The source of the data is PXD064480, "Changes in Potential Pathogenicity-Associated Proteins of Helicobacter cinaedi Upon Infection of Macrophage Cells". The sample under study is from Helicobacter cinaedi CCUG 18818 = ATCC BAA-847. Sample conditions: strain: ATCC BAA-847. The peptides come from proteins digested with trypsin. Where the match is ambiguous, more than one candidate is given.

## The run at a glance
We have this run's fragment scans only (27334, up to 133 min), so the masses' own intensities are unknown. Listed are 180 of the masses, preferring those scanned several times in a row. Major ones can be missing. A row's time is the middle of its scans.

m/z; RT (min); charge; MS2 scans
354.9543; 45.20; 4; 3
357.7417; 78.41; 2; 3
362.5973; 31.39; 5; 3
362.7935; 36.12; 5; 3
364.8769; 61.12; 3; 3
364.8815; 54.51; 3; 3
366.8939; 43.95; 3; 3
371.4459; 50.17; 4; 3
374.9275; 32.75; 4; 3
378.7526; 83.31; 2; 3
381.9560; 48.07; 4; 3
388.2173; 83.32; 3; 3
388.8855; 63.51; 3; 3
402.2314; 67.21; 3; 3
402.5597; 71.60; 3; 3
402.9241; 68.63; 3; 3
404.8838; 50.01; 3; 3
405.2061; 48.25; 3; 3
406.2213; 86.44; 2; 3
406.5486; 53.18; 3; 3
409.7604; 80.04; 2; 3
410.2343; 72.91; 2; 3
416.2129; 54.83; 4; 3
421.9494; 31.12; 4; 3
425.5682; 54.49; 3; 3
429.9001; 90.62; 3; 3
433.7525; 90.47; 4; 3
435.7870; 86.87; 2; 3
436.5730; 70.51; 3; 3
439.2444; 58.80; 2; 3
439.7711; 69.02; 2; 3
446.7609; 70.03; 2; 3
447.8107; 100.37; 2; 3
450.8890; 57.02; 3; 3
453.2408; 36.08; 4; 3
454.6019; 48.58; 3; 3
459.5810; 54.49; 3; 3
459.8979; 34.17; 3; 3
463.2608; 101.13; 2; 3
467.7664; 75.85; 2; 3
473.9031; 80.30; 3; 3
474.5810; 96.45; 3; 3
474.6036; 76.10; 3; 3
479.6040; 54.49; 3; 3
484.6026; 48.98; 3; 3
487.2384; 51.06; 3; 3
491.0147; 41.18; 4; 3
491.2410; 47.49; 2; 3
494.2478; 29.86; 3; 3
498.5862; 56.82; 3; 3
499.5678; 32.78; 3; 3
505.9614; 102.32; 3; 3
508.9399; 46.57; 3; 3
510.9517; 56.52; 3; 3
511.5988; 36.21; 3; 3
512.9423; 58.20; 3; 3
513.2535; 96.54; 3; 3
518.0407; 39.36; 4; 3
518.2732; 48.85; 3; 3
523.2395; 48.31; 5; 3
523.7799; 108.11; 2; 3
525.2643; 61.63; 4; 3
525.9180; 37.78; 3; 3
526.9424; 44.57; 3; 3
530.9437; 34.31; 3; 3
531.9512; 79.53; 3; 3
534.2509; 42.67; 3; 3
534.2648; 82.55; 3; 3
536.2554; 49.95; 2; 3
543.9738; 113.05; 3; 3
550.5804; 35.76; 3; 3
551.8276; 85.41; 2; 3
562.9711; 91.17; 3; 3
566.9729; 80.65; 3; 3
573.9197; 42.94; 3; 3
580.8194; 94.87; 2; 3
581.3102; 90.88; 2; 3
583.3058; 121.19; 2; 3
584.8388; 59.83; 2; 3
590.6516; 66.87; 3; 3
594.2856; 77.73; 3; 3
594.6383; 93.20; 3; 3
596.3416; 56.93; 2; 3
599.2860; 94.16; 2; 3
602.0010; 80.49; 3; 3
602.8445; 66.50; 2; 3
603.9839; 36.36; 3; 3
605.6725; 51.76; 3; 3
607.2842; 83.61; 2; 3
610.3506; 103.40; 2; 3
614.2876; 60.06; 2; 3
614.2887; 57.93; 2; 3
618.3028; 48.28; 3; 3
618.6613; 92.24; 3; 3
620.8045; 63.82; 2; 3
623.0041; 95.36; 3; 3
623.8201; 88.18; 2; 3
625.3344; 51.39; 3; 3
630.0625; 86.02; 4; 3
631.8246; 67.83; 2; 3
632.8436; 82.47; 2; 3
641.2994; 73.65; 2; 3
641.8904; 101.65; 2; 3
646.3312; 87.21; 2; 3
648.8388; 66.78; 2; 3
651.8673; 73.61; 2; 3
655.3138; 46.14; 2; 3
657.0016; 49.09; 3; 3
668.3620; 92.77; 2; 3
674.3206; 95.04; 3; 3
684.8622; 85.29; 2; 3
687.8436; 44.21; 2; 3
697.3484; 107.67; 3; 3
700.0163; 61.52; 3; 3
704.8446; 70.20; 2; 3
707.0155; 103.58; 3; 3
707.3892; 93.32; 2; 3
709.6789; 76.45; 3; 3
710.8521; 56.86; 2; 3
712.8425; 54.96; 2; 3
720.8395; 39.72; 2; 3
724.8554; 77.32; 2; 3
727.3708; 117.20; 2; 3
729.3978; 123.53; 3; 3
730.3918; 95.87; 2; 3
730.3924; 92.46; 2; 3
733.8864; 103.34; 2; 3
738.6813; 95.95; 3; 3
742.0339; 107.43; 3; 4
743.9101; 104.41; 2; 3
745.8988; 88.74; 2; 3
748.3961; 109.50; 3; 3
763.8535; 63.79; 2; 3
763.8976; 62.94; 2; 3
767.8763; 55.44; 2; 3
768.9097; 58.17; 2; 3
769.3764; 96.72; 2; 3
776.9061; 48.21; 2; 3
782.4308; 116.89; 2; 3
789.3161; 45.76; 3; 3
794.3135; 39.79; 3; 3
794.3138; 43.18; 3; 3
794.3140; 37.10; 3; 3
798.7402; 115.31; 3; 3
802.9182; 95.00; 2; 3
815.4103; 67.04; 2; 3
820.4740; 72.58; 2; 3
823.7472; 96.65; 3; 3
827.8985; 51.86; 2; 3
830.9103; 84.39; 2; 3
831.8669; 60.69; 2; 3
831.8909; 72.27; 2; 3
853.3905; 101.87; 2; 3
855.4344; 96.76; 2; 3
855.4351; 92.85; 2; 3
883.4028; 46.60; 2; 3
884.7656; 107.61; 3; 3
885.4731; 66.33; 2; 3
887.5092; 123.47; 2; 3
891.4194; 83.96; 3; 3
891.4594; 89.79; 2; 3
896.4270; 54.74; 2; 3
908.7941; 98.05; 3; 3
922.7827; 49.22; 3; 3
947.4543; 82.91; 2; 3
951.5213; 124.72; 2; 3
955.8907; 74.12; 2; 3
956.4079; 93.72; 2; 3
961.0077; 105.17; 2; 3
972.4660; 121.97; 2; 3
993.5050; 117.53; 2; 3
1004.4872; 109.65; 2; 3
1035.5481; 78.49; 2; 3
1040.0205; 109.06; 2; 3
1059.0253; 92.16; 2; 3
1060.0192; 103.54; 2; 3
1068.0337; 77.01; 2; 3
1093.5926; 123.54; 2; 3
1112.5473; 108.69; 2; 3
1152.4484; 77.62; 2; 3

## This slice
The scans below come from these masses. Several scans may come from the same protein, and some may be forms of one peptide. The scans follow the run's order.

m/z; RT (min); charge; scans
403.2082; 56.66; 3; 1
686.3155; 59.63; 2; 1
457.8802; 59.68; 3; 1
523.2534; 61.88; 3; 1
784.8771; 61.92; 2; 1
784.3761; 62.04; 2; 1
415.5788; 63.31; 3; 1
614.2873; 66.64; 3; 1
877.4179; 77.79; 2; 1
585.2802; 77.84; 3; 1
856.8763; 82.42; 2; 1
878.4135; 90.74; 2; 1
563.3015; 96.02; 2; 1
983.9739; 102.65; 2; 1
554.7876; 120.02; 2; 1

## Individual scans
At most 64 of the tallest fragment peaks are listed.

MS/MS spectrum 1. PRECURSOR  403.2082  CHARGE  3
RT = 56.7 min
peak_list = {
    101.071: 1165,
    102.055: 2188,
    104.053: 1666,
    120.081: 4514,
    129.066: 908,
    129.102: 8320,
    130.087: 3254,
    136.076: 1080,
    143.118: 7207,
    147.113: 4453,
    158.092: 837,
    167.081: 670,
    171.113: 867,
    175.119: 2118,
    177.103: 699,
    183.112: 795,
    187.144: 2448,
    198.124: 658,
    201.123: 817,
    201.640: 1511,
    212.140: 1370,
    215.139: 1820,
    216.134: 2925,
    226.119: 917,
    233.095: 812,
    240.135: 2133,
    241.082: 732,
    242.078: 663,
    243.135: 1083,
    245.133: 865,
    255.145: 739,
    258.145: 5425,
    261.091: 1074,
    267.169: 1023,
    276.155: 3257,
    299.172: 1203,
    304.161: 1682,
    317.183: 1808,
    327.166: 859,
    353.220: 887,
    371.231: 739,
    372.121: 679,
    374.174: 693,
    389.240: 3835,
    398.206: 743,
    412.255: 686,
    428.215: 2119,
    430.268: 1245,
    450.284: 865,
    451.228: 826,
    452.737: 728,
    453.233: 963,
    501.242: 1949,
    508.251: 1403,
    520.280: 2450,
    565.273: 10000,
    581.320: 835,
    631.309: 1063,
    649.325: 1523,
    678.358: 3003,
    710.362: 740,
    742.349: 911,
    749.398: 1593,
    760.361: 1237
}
Peaks accounted for: no ion series assigned
Match: not identified
Some peaks fit a peptide that may have been co-isolated: SKTLQEMLEK (3+), giving 147.113 is y1; 216.134 is b2; 276.155 is y2; 317.183 is b3; 389.240 is y3; 430.268 is b4; 520.280 is y4; 649.325 is y5

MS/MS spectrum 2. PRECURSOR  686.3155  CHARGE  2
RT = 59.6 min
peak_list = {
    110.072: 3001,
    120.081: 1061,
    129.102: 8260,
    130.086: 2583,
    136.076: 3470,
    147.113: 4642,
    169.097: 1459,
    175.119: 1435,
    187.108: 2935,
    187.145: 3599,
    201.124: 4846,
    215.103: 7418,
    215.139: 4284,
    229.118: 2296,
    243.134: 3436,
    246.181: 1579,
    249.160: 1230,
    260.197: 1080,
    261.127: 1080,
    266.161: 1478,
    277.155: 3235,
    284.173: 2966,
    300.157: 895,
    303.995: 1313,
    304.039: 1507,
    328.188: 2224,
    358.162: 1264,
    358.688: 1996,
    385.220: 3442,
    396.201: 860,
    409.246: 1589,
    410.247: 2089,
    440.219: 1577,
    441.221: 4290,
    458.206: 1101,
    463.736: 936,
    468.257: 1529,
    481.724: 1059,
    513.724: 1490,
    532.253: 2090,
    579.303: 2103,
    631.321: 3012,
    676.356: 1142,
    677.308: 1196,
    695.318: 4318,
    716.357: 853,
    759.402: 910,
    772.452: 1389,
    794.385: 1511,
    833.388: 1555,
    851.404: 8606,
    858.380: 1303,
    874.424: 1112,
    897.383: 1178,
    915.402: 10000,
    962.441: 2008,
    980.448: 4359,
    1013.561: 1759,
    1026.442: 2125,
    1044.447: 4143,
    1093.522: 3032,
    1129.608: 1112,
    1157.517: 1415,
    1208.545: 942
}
Peaks accounted for: 147.113 is y1 +K; 284.173 is y2 +H; 385.220 is y3 +T; 532.253 is y4 +M[+15.9949]; 695.318 is y5 +Y; 858.380 is y6 +Y; 915.402 is y7 +G; 458.206 is y7++; 1044.447 is y8 +E; 1157.517 is y9 +L; 215.103 is b2 +VD; 328.188 is b3 +L; 677.308 is b6 +EGY; 129.102 is y1-H2O; 130.086 is y1-NH3; 266.161 is y2-H2O; 468.257 is y4-CH4SO; 631.321 is y5-CH4SO; 794.385 is y6-CH4SO; 851.404 is y7-CH4SO; 897.383 is y7-H2O; 980.448 is y8-CH4SO; 1026.442 is y8-H2O; 513.724 is y8-H2O++; 187.108 is a2; 300.157 is internal LEG; 358.162 is internal DLE; 110.072 is imm. H; 136.076 is imm. Y
Match: VDLEGYYM[+15.9949]THK
Match confidence: near certain
Next best: n/a

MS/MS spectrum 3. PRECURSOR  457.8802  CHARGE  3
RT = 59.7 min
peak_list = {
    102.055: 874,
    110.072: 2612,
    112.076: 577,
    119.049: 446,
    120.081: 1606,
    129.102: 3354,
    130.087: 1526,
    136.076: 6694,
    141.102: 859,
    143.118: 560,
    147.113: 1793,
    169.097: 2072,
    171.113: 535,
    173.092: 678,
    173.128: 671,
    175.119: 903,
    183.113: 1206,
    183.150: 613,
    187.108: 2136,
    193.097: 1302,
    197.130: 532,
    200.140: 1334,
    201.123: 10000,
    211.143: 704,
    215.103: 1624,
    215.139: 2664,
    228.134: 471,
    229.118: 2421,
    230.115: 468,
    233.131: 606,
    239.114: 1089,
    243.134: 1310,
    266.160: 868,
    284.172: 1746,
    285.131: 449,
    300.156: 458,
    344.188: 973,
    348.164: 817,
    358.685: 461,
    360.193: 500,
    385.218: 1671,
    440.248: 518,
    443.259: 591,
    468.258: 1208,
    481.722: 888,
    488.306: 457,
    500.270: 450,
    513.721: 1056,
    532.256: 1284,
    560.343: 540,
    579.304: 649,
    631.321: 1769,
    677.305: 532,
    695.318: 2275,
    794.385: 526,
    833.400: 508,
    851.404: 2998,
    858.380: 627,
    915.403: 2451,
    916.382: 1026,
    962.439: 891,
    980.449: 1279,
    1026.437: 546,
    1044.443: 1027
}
The same neutral mass as scan 2, in a different charge state and at about the same time. The peaks in common include scan 2's y1, y2, y3, y4, y5, y6, y7 and y8.
Peaks accounted for: 147.113 is y1 +K; 284.172 is y2 +H; 385.218 is y3 +T; 532.256 is y4 +M[+15.9949]; 695.318 is y5 +Y; 348.164 is y5++; 858.380 is y6 +Y; 915.403 is y7 +G; 1044.443 is y8 +E; 215.103 is b2 +VD; 677.305 is b6; 129.102 is y1-H2O; 130.087 is y1-NH3; 266.160 is y2-H2O; 468.258 is y4-CH4SO; 631.321 is y5-CH4SO; 794.385 is y6-CH4SO; 851.404 is y7-CH4SO; 980.449 is y8-CH4SO; 1026.437 is y8-H2O; 513.721 is y8-H2O++; 187.108 is a2; 300.156 is internal LEG; 102.055 is imm. E; 110.072 is imm. H; 136.076 is imm. Y
Match: VDLEGYYM[+15.9949]THK
Match confidence: near certain
Next best: n/a

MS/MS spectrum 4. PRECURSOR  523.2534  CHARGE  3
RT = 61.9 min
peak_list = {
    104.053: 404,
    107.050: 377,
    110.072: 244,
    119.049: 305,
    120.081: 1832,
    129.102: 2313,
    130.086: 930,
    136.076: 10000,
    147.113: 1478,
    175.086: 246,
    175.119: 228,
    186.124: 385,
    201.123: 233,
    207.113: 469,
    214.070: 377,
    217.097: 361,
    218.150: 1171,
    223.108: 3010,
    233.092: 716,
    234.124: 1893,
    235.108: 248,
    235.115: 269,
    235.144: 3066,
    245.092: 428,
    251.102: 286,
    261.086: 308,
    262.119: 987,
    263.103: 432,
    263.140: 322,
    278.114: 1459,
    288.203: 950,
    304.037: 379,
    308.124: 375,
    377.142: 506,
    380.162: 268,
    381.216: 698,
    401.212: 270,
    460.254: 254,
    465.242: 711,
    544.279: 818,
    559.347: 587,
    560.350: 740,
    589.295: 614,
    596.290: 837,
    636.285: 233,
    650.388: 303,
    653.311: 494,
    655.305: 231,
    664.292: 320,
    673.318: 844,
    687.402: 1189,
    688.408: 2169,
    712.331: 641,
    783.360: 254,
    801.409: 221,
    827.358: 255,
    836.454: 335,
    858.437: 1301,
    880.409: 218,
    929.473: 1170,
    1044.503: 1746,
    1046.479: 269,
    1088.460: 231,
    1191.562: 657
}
Peaks accounted for: 147.113 is y1 +K; 218.150 is y2 +A; 381.216 is y3 +Y; 544.279 is y4 +Y; 673.318 is y5 +E; 801.409 is y6 +K; 401.212 is y6++; 858.437 is y7 +G; 929.473 is y8 +A; 465.242 is y8++; 1044.503 is y9 +D; 1191.562 is y10 +F; 596.290 is y10++; 653.311 is y11++ +N; 263.140 is b2 +VY; 129.102 is y1-H2O; 130.086 is y1-NH3; 201.123 is y2-NH3; 655.305 is y5-H2O; 235.144 is a2; 186.124 is internal GK; 207.113 is internal YA-CO; 234.124 is internal NF-CO; 235.108 is internal YA; 262.119 is internal NF; 263.103 is internal FD; 278.114 is internal YN; 120.081 is imm. F; 136.076 is imm. Y
Match: VYNFDAGKEYYAK
Match confidence: near certain
Next best: n/a

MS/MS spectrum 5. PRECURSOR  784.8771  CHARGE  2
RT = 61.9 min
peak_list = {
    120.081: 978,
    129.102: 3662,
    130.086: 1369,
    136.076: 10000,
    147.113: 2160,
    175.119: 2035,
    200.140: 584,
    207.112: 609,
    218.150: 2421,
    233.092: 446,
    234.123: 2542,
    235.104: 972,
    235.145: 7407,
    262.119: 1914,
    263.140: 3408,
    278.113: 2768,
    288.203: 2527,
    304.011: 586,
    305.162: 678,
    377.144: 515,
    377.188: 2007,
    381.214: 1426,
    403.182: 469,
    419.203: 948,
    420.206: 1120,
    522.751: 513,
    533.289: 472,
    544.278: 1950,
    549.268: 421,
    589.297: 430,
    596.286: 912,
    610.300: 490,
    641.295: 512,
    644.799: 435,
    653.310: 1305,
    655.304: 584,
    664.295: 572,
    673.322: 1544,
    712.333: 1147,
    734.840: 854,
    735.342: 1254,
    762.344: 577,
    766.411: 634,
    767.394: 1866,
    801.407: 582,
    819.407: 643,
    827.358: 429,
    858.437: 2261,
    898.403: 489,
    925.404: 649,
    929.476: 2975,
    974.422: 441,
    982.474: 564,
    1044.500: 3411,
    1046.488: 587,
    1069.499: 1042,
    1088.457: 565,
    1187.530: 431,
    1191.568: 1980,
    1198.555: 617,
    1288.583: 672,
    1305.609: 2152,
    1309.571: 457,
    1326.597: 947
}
Peaks accounted for: 147.113 is y1 +K; 218.150 is y2 +A; 381.214 is y3 +Y; 544.278 is y4 +Y; 673.322 is y5 +E; 801.407 is y6 +K; 858.437 is y7 +G; 929.476 is y8 +A; 1044.500 is y9 +D; 522.751 is y9++; 1191.568 is y10 +F; 596.286 is y10++; 1305.609 is y11 +N; 653.310 is y11++; 734.840 is y12++ +Y; 263.140 is b2 +VY; 377.188 is b3 +N; 1187.530 is b10; 129.102 is y1-H2O; 130.086 is y1-NH3; 200.140 is y2-H2O; 655.304 is y5-H2O; 1288.583 is y11-NH3; 644.799 is y11-NH3++; 235.145 is a2; 234.123 is internal NF-CO; 262.119 is internal NF; 278.113 is internal YN; 377.144 is internal NFD; 120.081 is imm. F; 136.076 is imm. Y; 735.342 is y12++ iso1
Match: VYNFDAGKEYYAK isolated at M+1
Match confidence: near certain
Next best: n/a

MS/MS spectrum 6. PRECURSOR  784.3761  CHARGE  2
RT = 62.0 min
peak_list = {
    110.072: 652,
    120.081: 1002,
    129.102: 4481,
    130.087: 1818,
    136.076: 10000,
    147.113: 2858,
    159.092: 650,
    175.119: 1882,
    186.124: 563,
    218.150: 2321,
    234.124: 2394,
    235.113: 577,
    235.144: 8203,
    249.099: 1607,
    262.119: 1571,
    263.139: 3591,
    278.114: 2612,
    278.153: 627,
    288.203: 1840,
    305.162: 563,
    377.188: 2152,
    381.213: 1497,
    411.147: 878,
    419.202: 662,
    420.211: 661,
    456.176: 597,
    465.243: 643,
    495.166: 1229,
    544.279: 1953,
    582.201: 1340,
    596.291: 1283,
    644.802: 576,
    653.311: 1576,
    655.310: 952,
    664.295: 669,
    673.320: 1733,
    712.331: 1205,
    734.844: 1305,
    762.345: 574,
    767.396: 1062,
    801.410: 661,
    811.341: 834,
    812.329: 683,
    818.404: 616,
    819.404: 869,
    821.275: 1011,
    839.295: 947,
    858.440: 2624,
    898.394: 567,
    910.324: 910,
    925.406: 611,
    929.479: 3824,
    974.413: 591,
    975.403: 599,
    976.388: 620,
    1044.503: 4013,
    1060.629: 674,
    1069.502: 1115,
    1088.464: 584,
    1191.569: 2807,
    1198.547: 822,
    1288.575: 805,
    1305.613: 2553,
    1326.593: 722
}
The same neutral mass as scan 4, at another charge and at about the same time. The peaks in common include that scan's y6, y7, y8, y8++, y9, y10, y10++ and y11++.
Peaks accounted for: 147.113 is y1 +K; 218.150 is y2 +A; 381.213 is y3 +Y; 544.279 is y4 +Y; 673.320 is y5 +E; 801.410 is y6 +K; 858.440 is y7 +G; 929.479 is y8 +A; 465.243 is y8++; 1044.503 is y9 +D; 1191.569 is y10 +F; 596.291 is y10++; 1305.613 is y11 +N; 653.311 is y11++; 734.844 is y12++ +Y; 263.139 is b2 +VY; 377.188 is b3 +N; 129.102 is y1-H2O; 130.087 is y1-NH3; 655.310 is y5-H2O; 1288.575 is y11-NH3; 644.802 is y11-NH3++; 235.144 is a2; 186.124 is internal GK; 234.124 is internal NF-CO; 262.119 is internal NF; 278.114 is internal YN; 456.176 is internal EYY; 120.081 is imm. F; 136.076 is imm. Y
Match: VYNFDAGKEYYAK
Match confidence: near certain
Next best: n/a

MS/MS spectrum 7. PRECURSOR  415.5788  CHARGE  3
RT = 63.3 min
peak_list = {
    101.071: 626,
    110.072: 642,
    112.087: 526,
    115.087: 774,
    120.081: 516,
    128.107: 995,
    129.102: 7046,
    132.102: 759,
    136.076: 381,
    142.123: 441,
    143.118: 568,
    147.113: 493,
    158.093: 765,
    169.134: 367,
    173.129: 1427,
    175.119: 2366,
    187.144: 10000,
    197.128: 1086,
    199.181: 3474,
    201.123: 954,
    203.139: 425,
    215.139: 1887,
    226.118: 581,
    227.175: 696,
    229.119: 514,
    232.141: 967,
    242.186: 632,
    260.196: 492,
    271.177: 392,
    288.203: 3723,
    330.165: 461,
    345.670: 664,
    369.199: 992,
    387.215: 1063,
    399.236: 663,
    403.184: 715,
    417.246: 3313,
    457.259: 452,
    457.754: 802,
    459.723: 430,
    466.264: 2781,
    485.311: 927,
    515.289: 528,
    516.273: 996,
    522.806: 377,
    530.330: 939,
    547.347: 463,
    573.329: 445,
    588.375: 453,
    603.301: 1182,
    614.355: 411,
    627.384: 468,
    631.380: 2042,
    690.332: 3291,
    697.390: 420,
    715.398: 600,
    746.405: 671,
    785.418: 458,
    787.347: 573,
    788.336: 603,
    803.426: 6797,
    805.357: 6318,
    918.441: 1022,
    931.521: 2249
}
Peaks accounted for: 175.119 is y1 +R; 288.203 is y2 +L; 417.246 is y3 +E; 530.330 is y4 +L; 631.380 is y5 +T; 746.405 is y6 +D; 803.426 is y7 +G; 931.521 is y8 +K; 466.264 is y8++; 522.806 is y9++ +L; 573.329 is y10++ +T; 201.123 is b2 +VT; 614.355 is b6; 715.398 is b7 +T; 158.093 is y1-NH3; 271.177 is y2-NH3; 399.236 is y3-H2O; 785.418 is y7-H2O; 457.259 is y8-H2O++; 457.754 is y8-NH3++; 697.390 is b7-H2O; 173.129 is a2; 330.165 is internal DTL; 112.087 is imm. R-NH3
Match: VTLKGDTLELR
Match confidence: near certain
Next best: n/a
Looks chimeric with: IITLDSSFHGR (3+), giving 227.175 is b2; 232.141 is y2; 369.199 is y3; 603.301 is y5; 690.332 is y6; 805.357 is y7; 918.441 is y8

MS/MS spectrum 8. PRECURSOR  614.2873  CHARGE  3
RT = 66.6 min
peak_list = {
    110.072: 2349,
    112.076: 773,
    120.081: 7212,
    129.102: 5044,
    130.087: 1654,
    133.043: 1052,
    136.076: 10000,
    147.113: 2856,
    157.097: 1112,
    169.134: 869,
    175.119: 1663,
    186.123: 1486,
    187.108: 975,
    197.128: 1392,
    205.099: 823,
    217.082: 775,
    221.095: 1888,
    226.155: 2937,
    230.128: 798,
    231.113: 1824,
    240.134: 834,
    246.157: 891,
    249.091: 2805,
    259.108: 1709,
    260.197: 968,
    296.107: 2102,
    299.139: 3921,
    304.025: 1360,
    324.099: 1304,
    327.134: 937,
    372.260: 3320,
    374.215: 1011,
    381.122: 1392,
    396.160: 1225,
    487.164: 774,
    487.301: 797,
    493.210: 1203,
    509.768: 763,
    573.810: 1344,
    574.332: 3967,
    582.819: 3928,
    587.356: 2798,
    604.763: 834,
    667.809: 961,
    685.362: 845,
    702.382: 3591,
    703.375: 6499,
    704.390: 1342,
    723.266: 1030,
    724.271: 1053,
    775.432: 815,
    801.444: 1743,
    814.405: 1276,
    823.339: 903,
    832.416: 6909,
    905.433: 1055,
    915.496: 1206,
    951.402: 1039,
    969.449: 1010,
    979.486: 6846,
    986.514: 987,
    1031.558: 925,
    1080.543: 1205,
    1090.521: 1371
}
Peaks accounted for: 147.113 is y1 +K; 372.260 is y3 +PK; 587.356 is y6 +GSA; 702.382 is y7 +D; 801.444 is y8 +V; 915.496 is y9 +N; 986.514 is y10 +A; 327.134 is b2 +YY; 487.164 is b3 +C[+57.0215]; 129.102 is y1-H2O; 130.087 is y1-NH3; 685.362 is y7-NH3; 299.139 is a2; 381.122 is internal C[+57.0215]YG; 120.081 is imm. F; 133.043 is imm. C(cam); 136.076 is imm. Y
Match: YYC[+57.0215]YGFANVDGSAPKK isolated at M+1
Match confidence: near certain
Next best: n/a

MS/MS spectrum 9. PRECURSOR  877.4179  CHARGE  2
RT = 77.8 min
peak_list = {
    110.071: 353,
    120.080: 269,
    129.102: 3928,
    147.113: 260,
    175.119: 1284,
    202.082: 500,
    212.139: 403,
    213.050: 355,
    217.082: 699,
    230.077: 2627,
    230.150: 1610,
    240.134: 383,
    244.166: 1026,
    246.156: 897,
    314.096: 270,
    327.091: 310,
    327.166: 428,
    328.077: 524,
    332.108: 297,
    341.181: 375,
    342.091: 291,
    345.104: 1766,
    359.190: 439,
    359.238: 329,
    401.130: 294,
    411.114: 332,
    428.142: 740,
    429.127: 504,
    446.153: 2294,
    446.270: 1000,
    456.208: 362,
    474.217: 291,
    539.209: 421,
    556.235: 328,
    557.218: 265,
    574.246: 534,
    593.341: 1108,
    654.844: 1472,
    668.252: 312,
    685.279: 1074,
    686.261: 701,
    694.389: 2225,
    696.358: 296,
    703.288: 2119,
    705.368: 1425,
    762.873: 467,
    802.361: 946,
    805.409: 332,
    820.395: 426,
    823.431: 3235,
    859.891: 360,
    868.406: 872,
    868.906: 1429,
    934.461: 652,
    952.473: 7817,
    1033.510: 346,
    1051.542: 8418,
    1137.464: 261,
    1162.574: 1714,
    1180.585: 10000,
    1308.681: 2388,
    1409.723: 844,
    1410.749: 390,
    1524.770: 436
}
Peaks accounted for: 175.119 is y1 +R; 246.156 is y2 +A; 359.238 is y3 +I; 446.270 is y4 +S; 593.341 is y5 +F; 694.389 is y6 +T; 823.431 is y7 +E; 952.473 is y8 +E; 1051.542 is y9 +V; 1180.585 is y10 +E; 1308.681 is y11 +K; 654.844 is y11++; 1409.723 is y12 +T; 705.368 is y12++; 820.395 is y14++ +DD; 230.077 is b2 +ND; 345.104 is b3 +D; 446.153 is b4 +T; 574.246 is b5 +K; 703.288 is b6 +E; 802.361 is b7 +V; 934.461 is y8-H2O; 1162.574 is y10-H2O; 696.358 is y12-H2O++; 213.050 is b2-NH3; 327.091 is b3-H2O; 328.077 is b3-NH3; 428.142 is b4-H2O; 429.127 is b4-NH3; 556.235 is b5-H2O; 557.218 is b5-NH3; 685.279 is b6-H2O; 686.261 is b6-NH3; 202.082 is a2; 868.406 is prec-H2O++; 868.906 is prec-NH3++; 212.139 is internal TK-H2O; 217.082 is internal DT; 230.150 is internal TK; 314.096 is internal DDT-H2O; 332.108 is internal DDT; 341.181 is internal TKE-H2O; 359.190 is internal TKE; 474.217 is internal DTKE; 120.080 is imm. F
Match: NDDTKEVEETFSIAR
Match confidence: near certain
Next best: n/a

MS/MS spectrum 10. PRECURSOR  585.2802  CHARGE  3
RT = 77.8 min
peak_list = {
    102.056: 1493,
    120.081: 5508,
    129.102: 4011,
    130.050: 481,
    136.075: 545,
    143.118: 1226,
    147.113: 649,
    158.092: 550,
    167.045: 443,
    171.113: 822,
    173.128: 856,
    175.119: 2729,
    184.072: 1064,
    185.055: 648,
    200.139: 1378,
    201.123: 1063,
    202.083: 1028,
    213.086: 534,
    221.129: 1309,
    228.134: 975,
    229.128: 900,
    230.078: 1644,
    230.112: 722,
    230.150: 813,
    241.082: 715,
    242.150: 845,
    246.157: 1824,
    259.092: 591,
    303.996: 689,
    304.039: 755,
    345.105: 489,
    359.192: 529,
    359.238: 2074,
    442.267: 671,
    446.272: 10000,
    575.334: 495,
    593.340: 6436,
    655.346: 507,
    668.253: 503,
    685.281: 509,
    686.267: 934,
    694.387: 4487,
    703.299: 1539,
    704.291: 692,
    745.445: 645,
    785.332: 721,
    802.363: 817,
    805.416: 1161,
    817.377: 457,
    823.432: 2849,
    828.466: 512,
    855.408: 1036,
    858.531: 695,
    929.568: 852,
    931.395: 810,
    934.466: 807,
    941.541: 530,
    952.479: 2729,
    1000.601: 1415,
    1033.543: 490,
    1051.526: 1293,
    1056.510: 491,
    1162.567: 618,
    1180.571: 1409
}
Same neutral mass as scan 9, in a different charge state and at about the same time. The peaks in common include scan 9's y3, y4, y5, y6, y7, y8, y9 and y10.
Peaks accounted for: 175.119 is y1 +R; 246.157 is y2 +A; 359.238 is y3 +I; 446.272 is y4 +S; 593.340 is y5 +F; 694.387 is y6 +T; 823.432 is y7 +E; 952.479 is y8 +E; 1051.526 is y9 +V; 1180.571 is y10 +E; 230.078 is b2 +ND; 345.105 is b3 +D; 703.299 is b6 +TKE; 802.363 is b7 +V; 931.395 is b8 +E; 158.092 is y1-NH3; 229.128 is y2-NH3; 575.334 is y5-H2O; 805.416 is y7-H2O; 934.466 is y8-H2O; 1033.543 is y9-H2O; 1162.567 is y10-H2O; 685.281 is b6-H2O; 686.267 is b6-NH3; 785.332 is b7-NH3; 202.083 is a2; 173.128 is internal SI-CO; 201.123 is internal SI; 230.150 is internal TK; 241.082 is internal EE-H2O; 259.092 is internal EE; 359.192 is internal TKE; 102.056 is imm. E; 120.081 is imm. F
Match: NDDTKEVEETFSIAR
Match confidence: near certain
Next best: n/a

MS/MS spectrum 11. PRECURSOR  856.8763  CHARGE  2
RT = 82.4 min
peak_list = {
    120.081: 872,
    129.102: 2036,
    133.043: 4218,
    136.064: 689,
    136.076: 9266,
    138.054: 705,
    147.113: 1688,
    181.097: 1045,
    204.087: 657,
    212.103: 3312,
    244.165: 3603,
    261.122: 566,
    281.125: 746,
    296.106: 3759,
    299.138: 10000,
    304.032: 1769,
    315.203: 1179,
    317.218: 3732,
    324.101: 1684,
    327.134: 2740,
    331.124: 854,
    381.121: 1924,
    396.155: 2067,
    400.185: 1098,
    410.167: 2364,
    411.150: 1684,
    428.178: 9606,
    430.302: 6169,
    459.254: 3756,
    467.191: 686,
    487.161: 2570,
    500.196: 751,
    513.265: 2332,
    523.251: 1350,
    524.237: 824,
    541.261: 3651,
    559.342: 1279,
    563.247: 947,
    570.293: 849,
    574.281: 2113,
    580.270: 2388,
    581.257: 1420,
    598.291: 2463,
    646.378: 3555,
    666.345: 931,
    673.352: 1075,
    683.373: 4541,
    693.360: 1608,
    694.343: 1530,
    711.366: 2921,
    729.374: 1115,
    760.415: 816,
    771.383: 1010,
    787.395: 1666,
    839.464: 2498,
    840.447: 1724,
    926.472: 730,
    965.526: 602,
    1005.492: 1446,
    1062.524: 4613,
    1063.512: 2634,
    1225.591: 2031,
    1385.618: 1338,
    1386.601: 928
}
Peaks accounted for: 147.113 is y1 +K; 244.165 is y2 +P; 315.203 is y3 +A; 459.254 is y5 +GS; 574.281 is y6 +D; 673.352 is y7 +V; 787.395 is y8 +N; 1005.492 is y10 +FA; 1062.524 is y11 +G; 1225.591 is y12 +Y; 1385.618 is y13 +C[+57.0215]; 327.134 is b2 +YY; 487.161 is b3 +C[+57.0215]; 129.102 is y1-H2O; 523.251 is y11-NH3++; 299.138 is a2; 331.124 is internal DGSA; 381.121 is internal C[+57.0215]YG; 400.185 is internal ANVD; 120.081 is imm. F; 133.043 is imm. C(cam); 136.076 is imm. Y
Match: YYC[+57.0215]YGFANVDGSAPK isolated at M+1
Match confidence: near certain
Next best: n/a

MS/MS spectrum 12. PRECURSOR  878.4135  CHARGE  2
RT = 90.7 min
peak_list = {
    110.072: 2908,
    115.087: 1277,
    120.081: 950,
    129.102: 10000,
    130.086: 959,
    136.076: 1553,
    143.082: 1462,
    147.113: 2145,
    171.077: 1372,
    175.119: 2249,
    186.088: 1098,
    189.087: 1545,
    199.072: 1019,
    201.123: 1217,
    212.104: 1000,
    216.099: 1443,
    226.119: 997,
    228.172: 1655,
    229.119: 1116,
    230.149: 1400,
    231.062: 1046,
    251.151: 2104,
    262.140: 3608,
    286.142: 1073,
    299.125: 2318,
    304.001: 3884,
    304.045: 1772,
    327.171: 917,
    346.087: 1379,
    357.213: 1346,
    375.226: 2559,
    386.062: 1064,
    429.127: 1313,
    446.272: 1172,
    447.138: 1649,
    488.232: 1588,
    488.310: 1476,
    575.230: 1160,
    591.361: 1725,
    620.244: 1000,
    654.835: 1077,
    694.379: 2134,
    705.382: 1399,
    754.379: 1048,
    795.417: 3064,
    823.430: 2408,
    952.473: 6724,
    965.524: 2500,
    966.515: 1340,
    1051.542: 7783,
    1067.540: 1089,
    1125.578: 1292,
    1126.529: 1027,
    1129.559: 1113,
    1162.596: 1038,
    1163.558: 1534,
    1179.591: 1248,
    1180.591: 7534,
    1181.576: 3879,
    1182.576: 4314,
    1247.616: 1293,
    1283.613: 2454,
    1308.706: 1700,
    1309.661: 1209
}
Peaks accounted for: 175.119 is y1 +R; 446.272 is y4 +SIA; 694.379 is y6 +TF; 823.430 is y7 +E; 952.473 is y8 +E; 1051.542 is y9 +V; 1180.591 is y10 +E; 654.835 is y11++ +K; 231.062 is b2 +N[+0.9840]D; 346.087 is b3 +D; 447.138 is b4 +T; 575.230 is b5 +K; 1163.558 is y10-NH3; 429.127 is b4-H2O; 357.213 is internal KEV; 120.081 is imm. F
Match: N[+0.9840]DDTKEVEETFSIAR isolated at M+1
Match confidence: very likely
Next best: n/a

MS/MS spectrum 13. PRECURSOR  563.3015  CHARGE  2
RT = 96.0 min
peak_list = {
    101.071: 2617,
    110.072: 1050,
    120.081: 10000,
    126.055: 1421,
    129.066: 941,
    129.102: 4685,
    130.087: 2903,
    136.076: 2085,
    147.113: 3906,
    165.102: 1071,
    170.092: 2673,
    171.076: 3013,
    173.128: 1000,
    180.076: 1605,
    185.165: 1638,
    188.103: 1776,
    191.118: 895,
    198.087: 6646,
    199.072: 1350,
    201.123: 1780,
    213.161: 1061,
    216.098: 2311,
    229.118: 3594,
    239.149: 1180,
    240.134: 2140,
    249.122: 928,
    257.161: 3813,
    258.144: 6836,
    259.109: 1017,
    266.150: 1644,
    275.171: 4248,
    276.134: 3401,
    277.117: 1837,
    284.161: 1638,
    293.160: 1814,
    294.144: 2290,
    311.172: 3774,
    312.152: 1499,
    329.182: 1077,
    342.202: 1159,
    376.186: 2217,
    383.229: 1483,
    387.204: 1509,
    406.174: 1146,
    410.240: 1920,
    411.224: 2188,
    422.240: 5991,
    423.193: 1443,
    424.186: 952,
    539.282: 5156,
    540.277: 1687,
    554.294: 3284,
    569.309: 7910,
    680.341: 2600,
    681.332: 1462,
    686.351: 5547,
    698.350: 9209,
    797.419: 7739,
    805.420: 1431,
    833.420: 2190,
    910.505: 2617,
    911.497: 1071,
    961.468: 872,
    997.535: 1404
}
Peaks accounted for: 147.113 is y1 +K; 275.171 is y2 +Q; 422.240 is y3 +F; 569.309 is y4 +F; 698.350 is y5 +E; 797.419 is y6 +V; 910.505 is y7 +I; 997.535 is y8 +S; 216.098 is b2 +QS; 329.182 is b3 +I; 129.102 is y1-H2O; 130.087 is y1-NH3; 257.161 is y2-H2O; 258.144 is y2-NH3; 680.341 is y5-H2O; 198.087 is b2-H2O; 199.072 is b2-NH3; 311.172 is b3-H2O; 312.152 is b3-NH3; 410.240 is b4-H2O; 411.224 is b4-NH3; 539.282 is b5-H2O; 686.351 is b6-H2O; 833.420 is b7-H2O; 961.468 is b8-H2O; 101.071 is a1; 188.103 is a2; 554.294 is prec-H2O++; 173.128 is internal SI-CO; 185.165 is internal IV-CO; 201.123 is internal SI; 213.161 is internal IV; 229.118 is internal VE; 249.122 is internal EF-CO; 259.109 is internal EF-H2O; 276.134 is internal FQ; 277.117 is internal EF; 342.202 is internal IVE; 376.186 is internal VEF; 406.174 is internal EFF-H2O; 424.186 is internal EFF; 120.081 is imm. F
Match: QSIVEFFQK
Match confidence: near certain
Next best: n/a

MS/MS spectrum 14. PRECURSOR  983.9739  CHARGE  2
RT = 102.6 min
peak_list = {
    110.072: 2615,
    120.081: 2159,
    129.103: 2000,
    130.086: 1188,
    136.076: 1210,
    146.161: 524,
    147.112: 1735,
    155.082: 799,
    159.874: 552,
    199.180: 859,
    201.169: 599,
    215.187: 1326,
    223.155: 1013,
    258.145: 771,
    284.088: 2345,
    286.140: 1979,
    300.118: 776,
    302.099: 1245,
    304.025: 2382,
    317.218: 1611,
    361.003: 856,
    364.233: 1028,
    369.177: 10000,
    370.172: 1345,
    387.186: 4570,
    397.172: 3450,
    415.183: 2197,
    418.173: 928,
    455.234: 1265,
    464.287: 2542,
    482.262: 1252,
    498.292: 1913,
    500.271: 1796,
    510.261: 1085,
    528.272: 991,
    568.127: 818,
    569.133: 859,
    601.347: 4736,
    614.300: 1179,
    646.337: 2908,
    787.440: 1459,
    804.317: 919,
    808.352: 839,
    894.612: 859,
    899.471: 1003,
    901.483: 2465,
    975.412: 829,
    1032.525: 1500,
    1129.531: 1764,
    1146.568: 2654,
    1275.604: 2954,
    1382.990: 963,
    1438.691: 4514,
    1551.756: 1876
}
Peaks accounted for: 147.112 is y1 +K; 317.218 is y3 +GI; 464.287 is y4 +F; 601.347 is y5 +H; 787.440 is y7 +SV; 901.483 is y8 +N; 1032.525 is y9 +M; 1146.568 is y10 +N; 1275.604 is y11 +E; 1438.691 is y12 +Y; 1551.756 is y13 +I; 302.099 is b3 +EN[+0.9840]G; 415.183 is b4 +I; 528.272 is b5 +I; 129.103 is y1-H2O; 130.086 is y1-NH3; 1129.531 is y10-NH3; 284.088 is b3-H2O; 397.172 is b4-H2O; 510.261 is b5-H2O; 387.186 is a4; 500.271 is a5; 286.140 is internal N[+0.9840]GI; 110.072 is imm. H; 120.081 is imm. F; 136.076 is imm. Y
Match: EN[+0.9840]GIIYENMNSVHFGIK isolated at M+1
Match confidence: very likely
Next best: n/a

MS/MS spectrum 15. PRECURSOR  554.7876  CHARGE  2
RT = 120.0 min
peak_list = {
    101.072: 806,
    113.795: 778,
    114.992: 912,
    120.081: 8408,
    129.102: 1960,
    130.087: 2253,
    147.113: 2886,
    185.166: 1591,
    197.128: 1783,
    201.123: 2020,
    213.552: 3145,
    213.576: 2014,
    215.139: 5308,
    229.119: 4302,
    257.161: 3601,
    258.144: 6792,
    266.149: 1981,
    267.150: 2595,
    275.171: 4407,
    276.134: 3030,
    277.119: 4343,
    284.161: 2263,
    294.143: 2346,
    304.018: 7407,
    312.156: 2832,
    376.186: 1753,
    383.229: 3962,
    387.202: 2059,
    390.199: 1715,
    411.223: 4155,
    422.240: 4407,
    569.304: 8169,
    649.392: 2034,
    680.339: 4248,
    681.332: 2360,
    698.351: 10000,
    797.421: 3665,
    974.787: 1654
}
Against scan 13, this peptide measures about 17.03 Da lighter. Recurring here: that scan's y1, y2, y3, y4, y5 and y6. Moved by the same mass: that scan's b3 to 312.156.
Peaks accounted for: 147.113 is y1 +K; 275.171 is y2 +Q; 422.240 is y3 +F; 569.304 is y4 +F; 698.351 is y5 +E; 797.421 is y6 +V; 312.156 is b3 +[-17.0265]-QSI; 411.223 is b4 +V; 129.102 is y1-H2O; 130.087 is y1-NH3; 257.161 is y2-H2O; 258.144 is y2-NH3; 680.339 is y5-H2O; 294.143 is b3-H2O; 284.161 is a3; 383.229 is a4; 201.123 is internal SI; 229.119 is internal VE; 276.134 is internal FQ; 277.119 is internal EF; 376.186 is internal VEF; 101.072 is imm. Q; 120.081 is imm. F
Match: [-17.0265]-QSIVEFFQK
Match confidence: near certain
Next best: n/a

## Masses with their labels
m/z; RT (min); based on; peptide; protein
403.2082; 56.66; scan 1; unlabelled; -
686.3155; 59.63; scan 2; VDLEGYYM[+15.9949]THK; DUF2147 domain-containing protein (A0ABN0BB34)
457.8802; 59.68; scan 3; VDLEGYYM[+15.9949]THK; DUF2147 domain-containing protein (A0ABN0BB34)
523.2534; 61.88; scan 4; VYNFDAGKEYYAK; DUF2147 domain-containing protein (A0ABN0BB34)
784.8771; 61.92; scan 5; VYNFDAGKEYYAK isolated at M+1; DUF2147 domain-containing protein (A0ABN0BB34)
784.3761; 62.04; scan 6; VYNFDAGKEYYAK; DUF2147 domain-containing protein (A0ABN0BB34)
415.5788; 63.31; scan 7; VTLKGDTLELR; DUF2147 domain-containing protein (A0ABN0BB34)
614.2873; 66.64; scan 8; YYC[+57.0215]YGFANVDGSAPKK isolated at M+1; DUF2147 domain-containing protein (A0ABN0BB34)
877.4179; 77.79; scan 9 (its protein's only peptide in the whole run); NDDTKEVEETFSIAR; Periplasmic protein (A0AAI8MNV0) (rests on one peptide)
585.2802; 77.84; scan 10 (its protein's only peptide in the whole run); NDDTKEVEETFSIAR; Periplasmic protein (A0AAI8MNV0) (rests on one peptide)
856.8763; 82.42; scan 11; YYC[+57.0215]YGFANVDGSAPK isolated at M+1; DUF2147 domain-containing protein (A0ABN0BB34)
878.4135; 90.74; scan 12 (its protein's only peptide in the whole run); N[+0.9840]DDTKEVEETFSIAR isolated at M+1; Periplasmic protein (A0AAI8MNV0) (rests on one peptide)
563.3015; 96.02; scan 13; QSIVEFFQK; DUF2147 domain-containing protein (A0ABN0BB34)
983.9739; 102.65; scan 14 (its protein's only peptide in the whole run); EN[+0.9840]GIIYENMNSVHFGIK isolated at M+1; Periplasmic protein (A0AAI8MNV0) (rests on one peptide)
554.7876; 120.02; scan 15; [-17.0265]-QSIVEFFQK; DUF2147 domain-containing protein (A0ABN0BB34)

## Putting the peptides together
- Scans 2, 3, 4, 5, 6, 7, 8, 11, 13 and 15: 6 peptides of DUF2147 domain-containing protein (HCCG_01273, A0ABN0BB34). These scans cover residues 19-29, 35-43, 47-62 and 99-122 of its 166 residues.
- Scans 9, 10, 12 and 14: 2 peptides of Periplasmic protein (HCBAA847_1441, A0AAI8MNV0). These scans cover residues 105-136 of its 271 residues.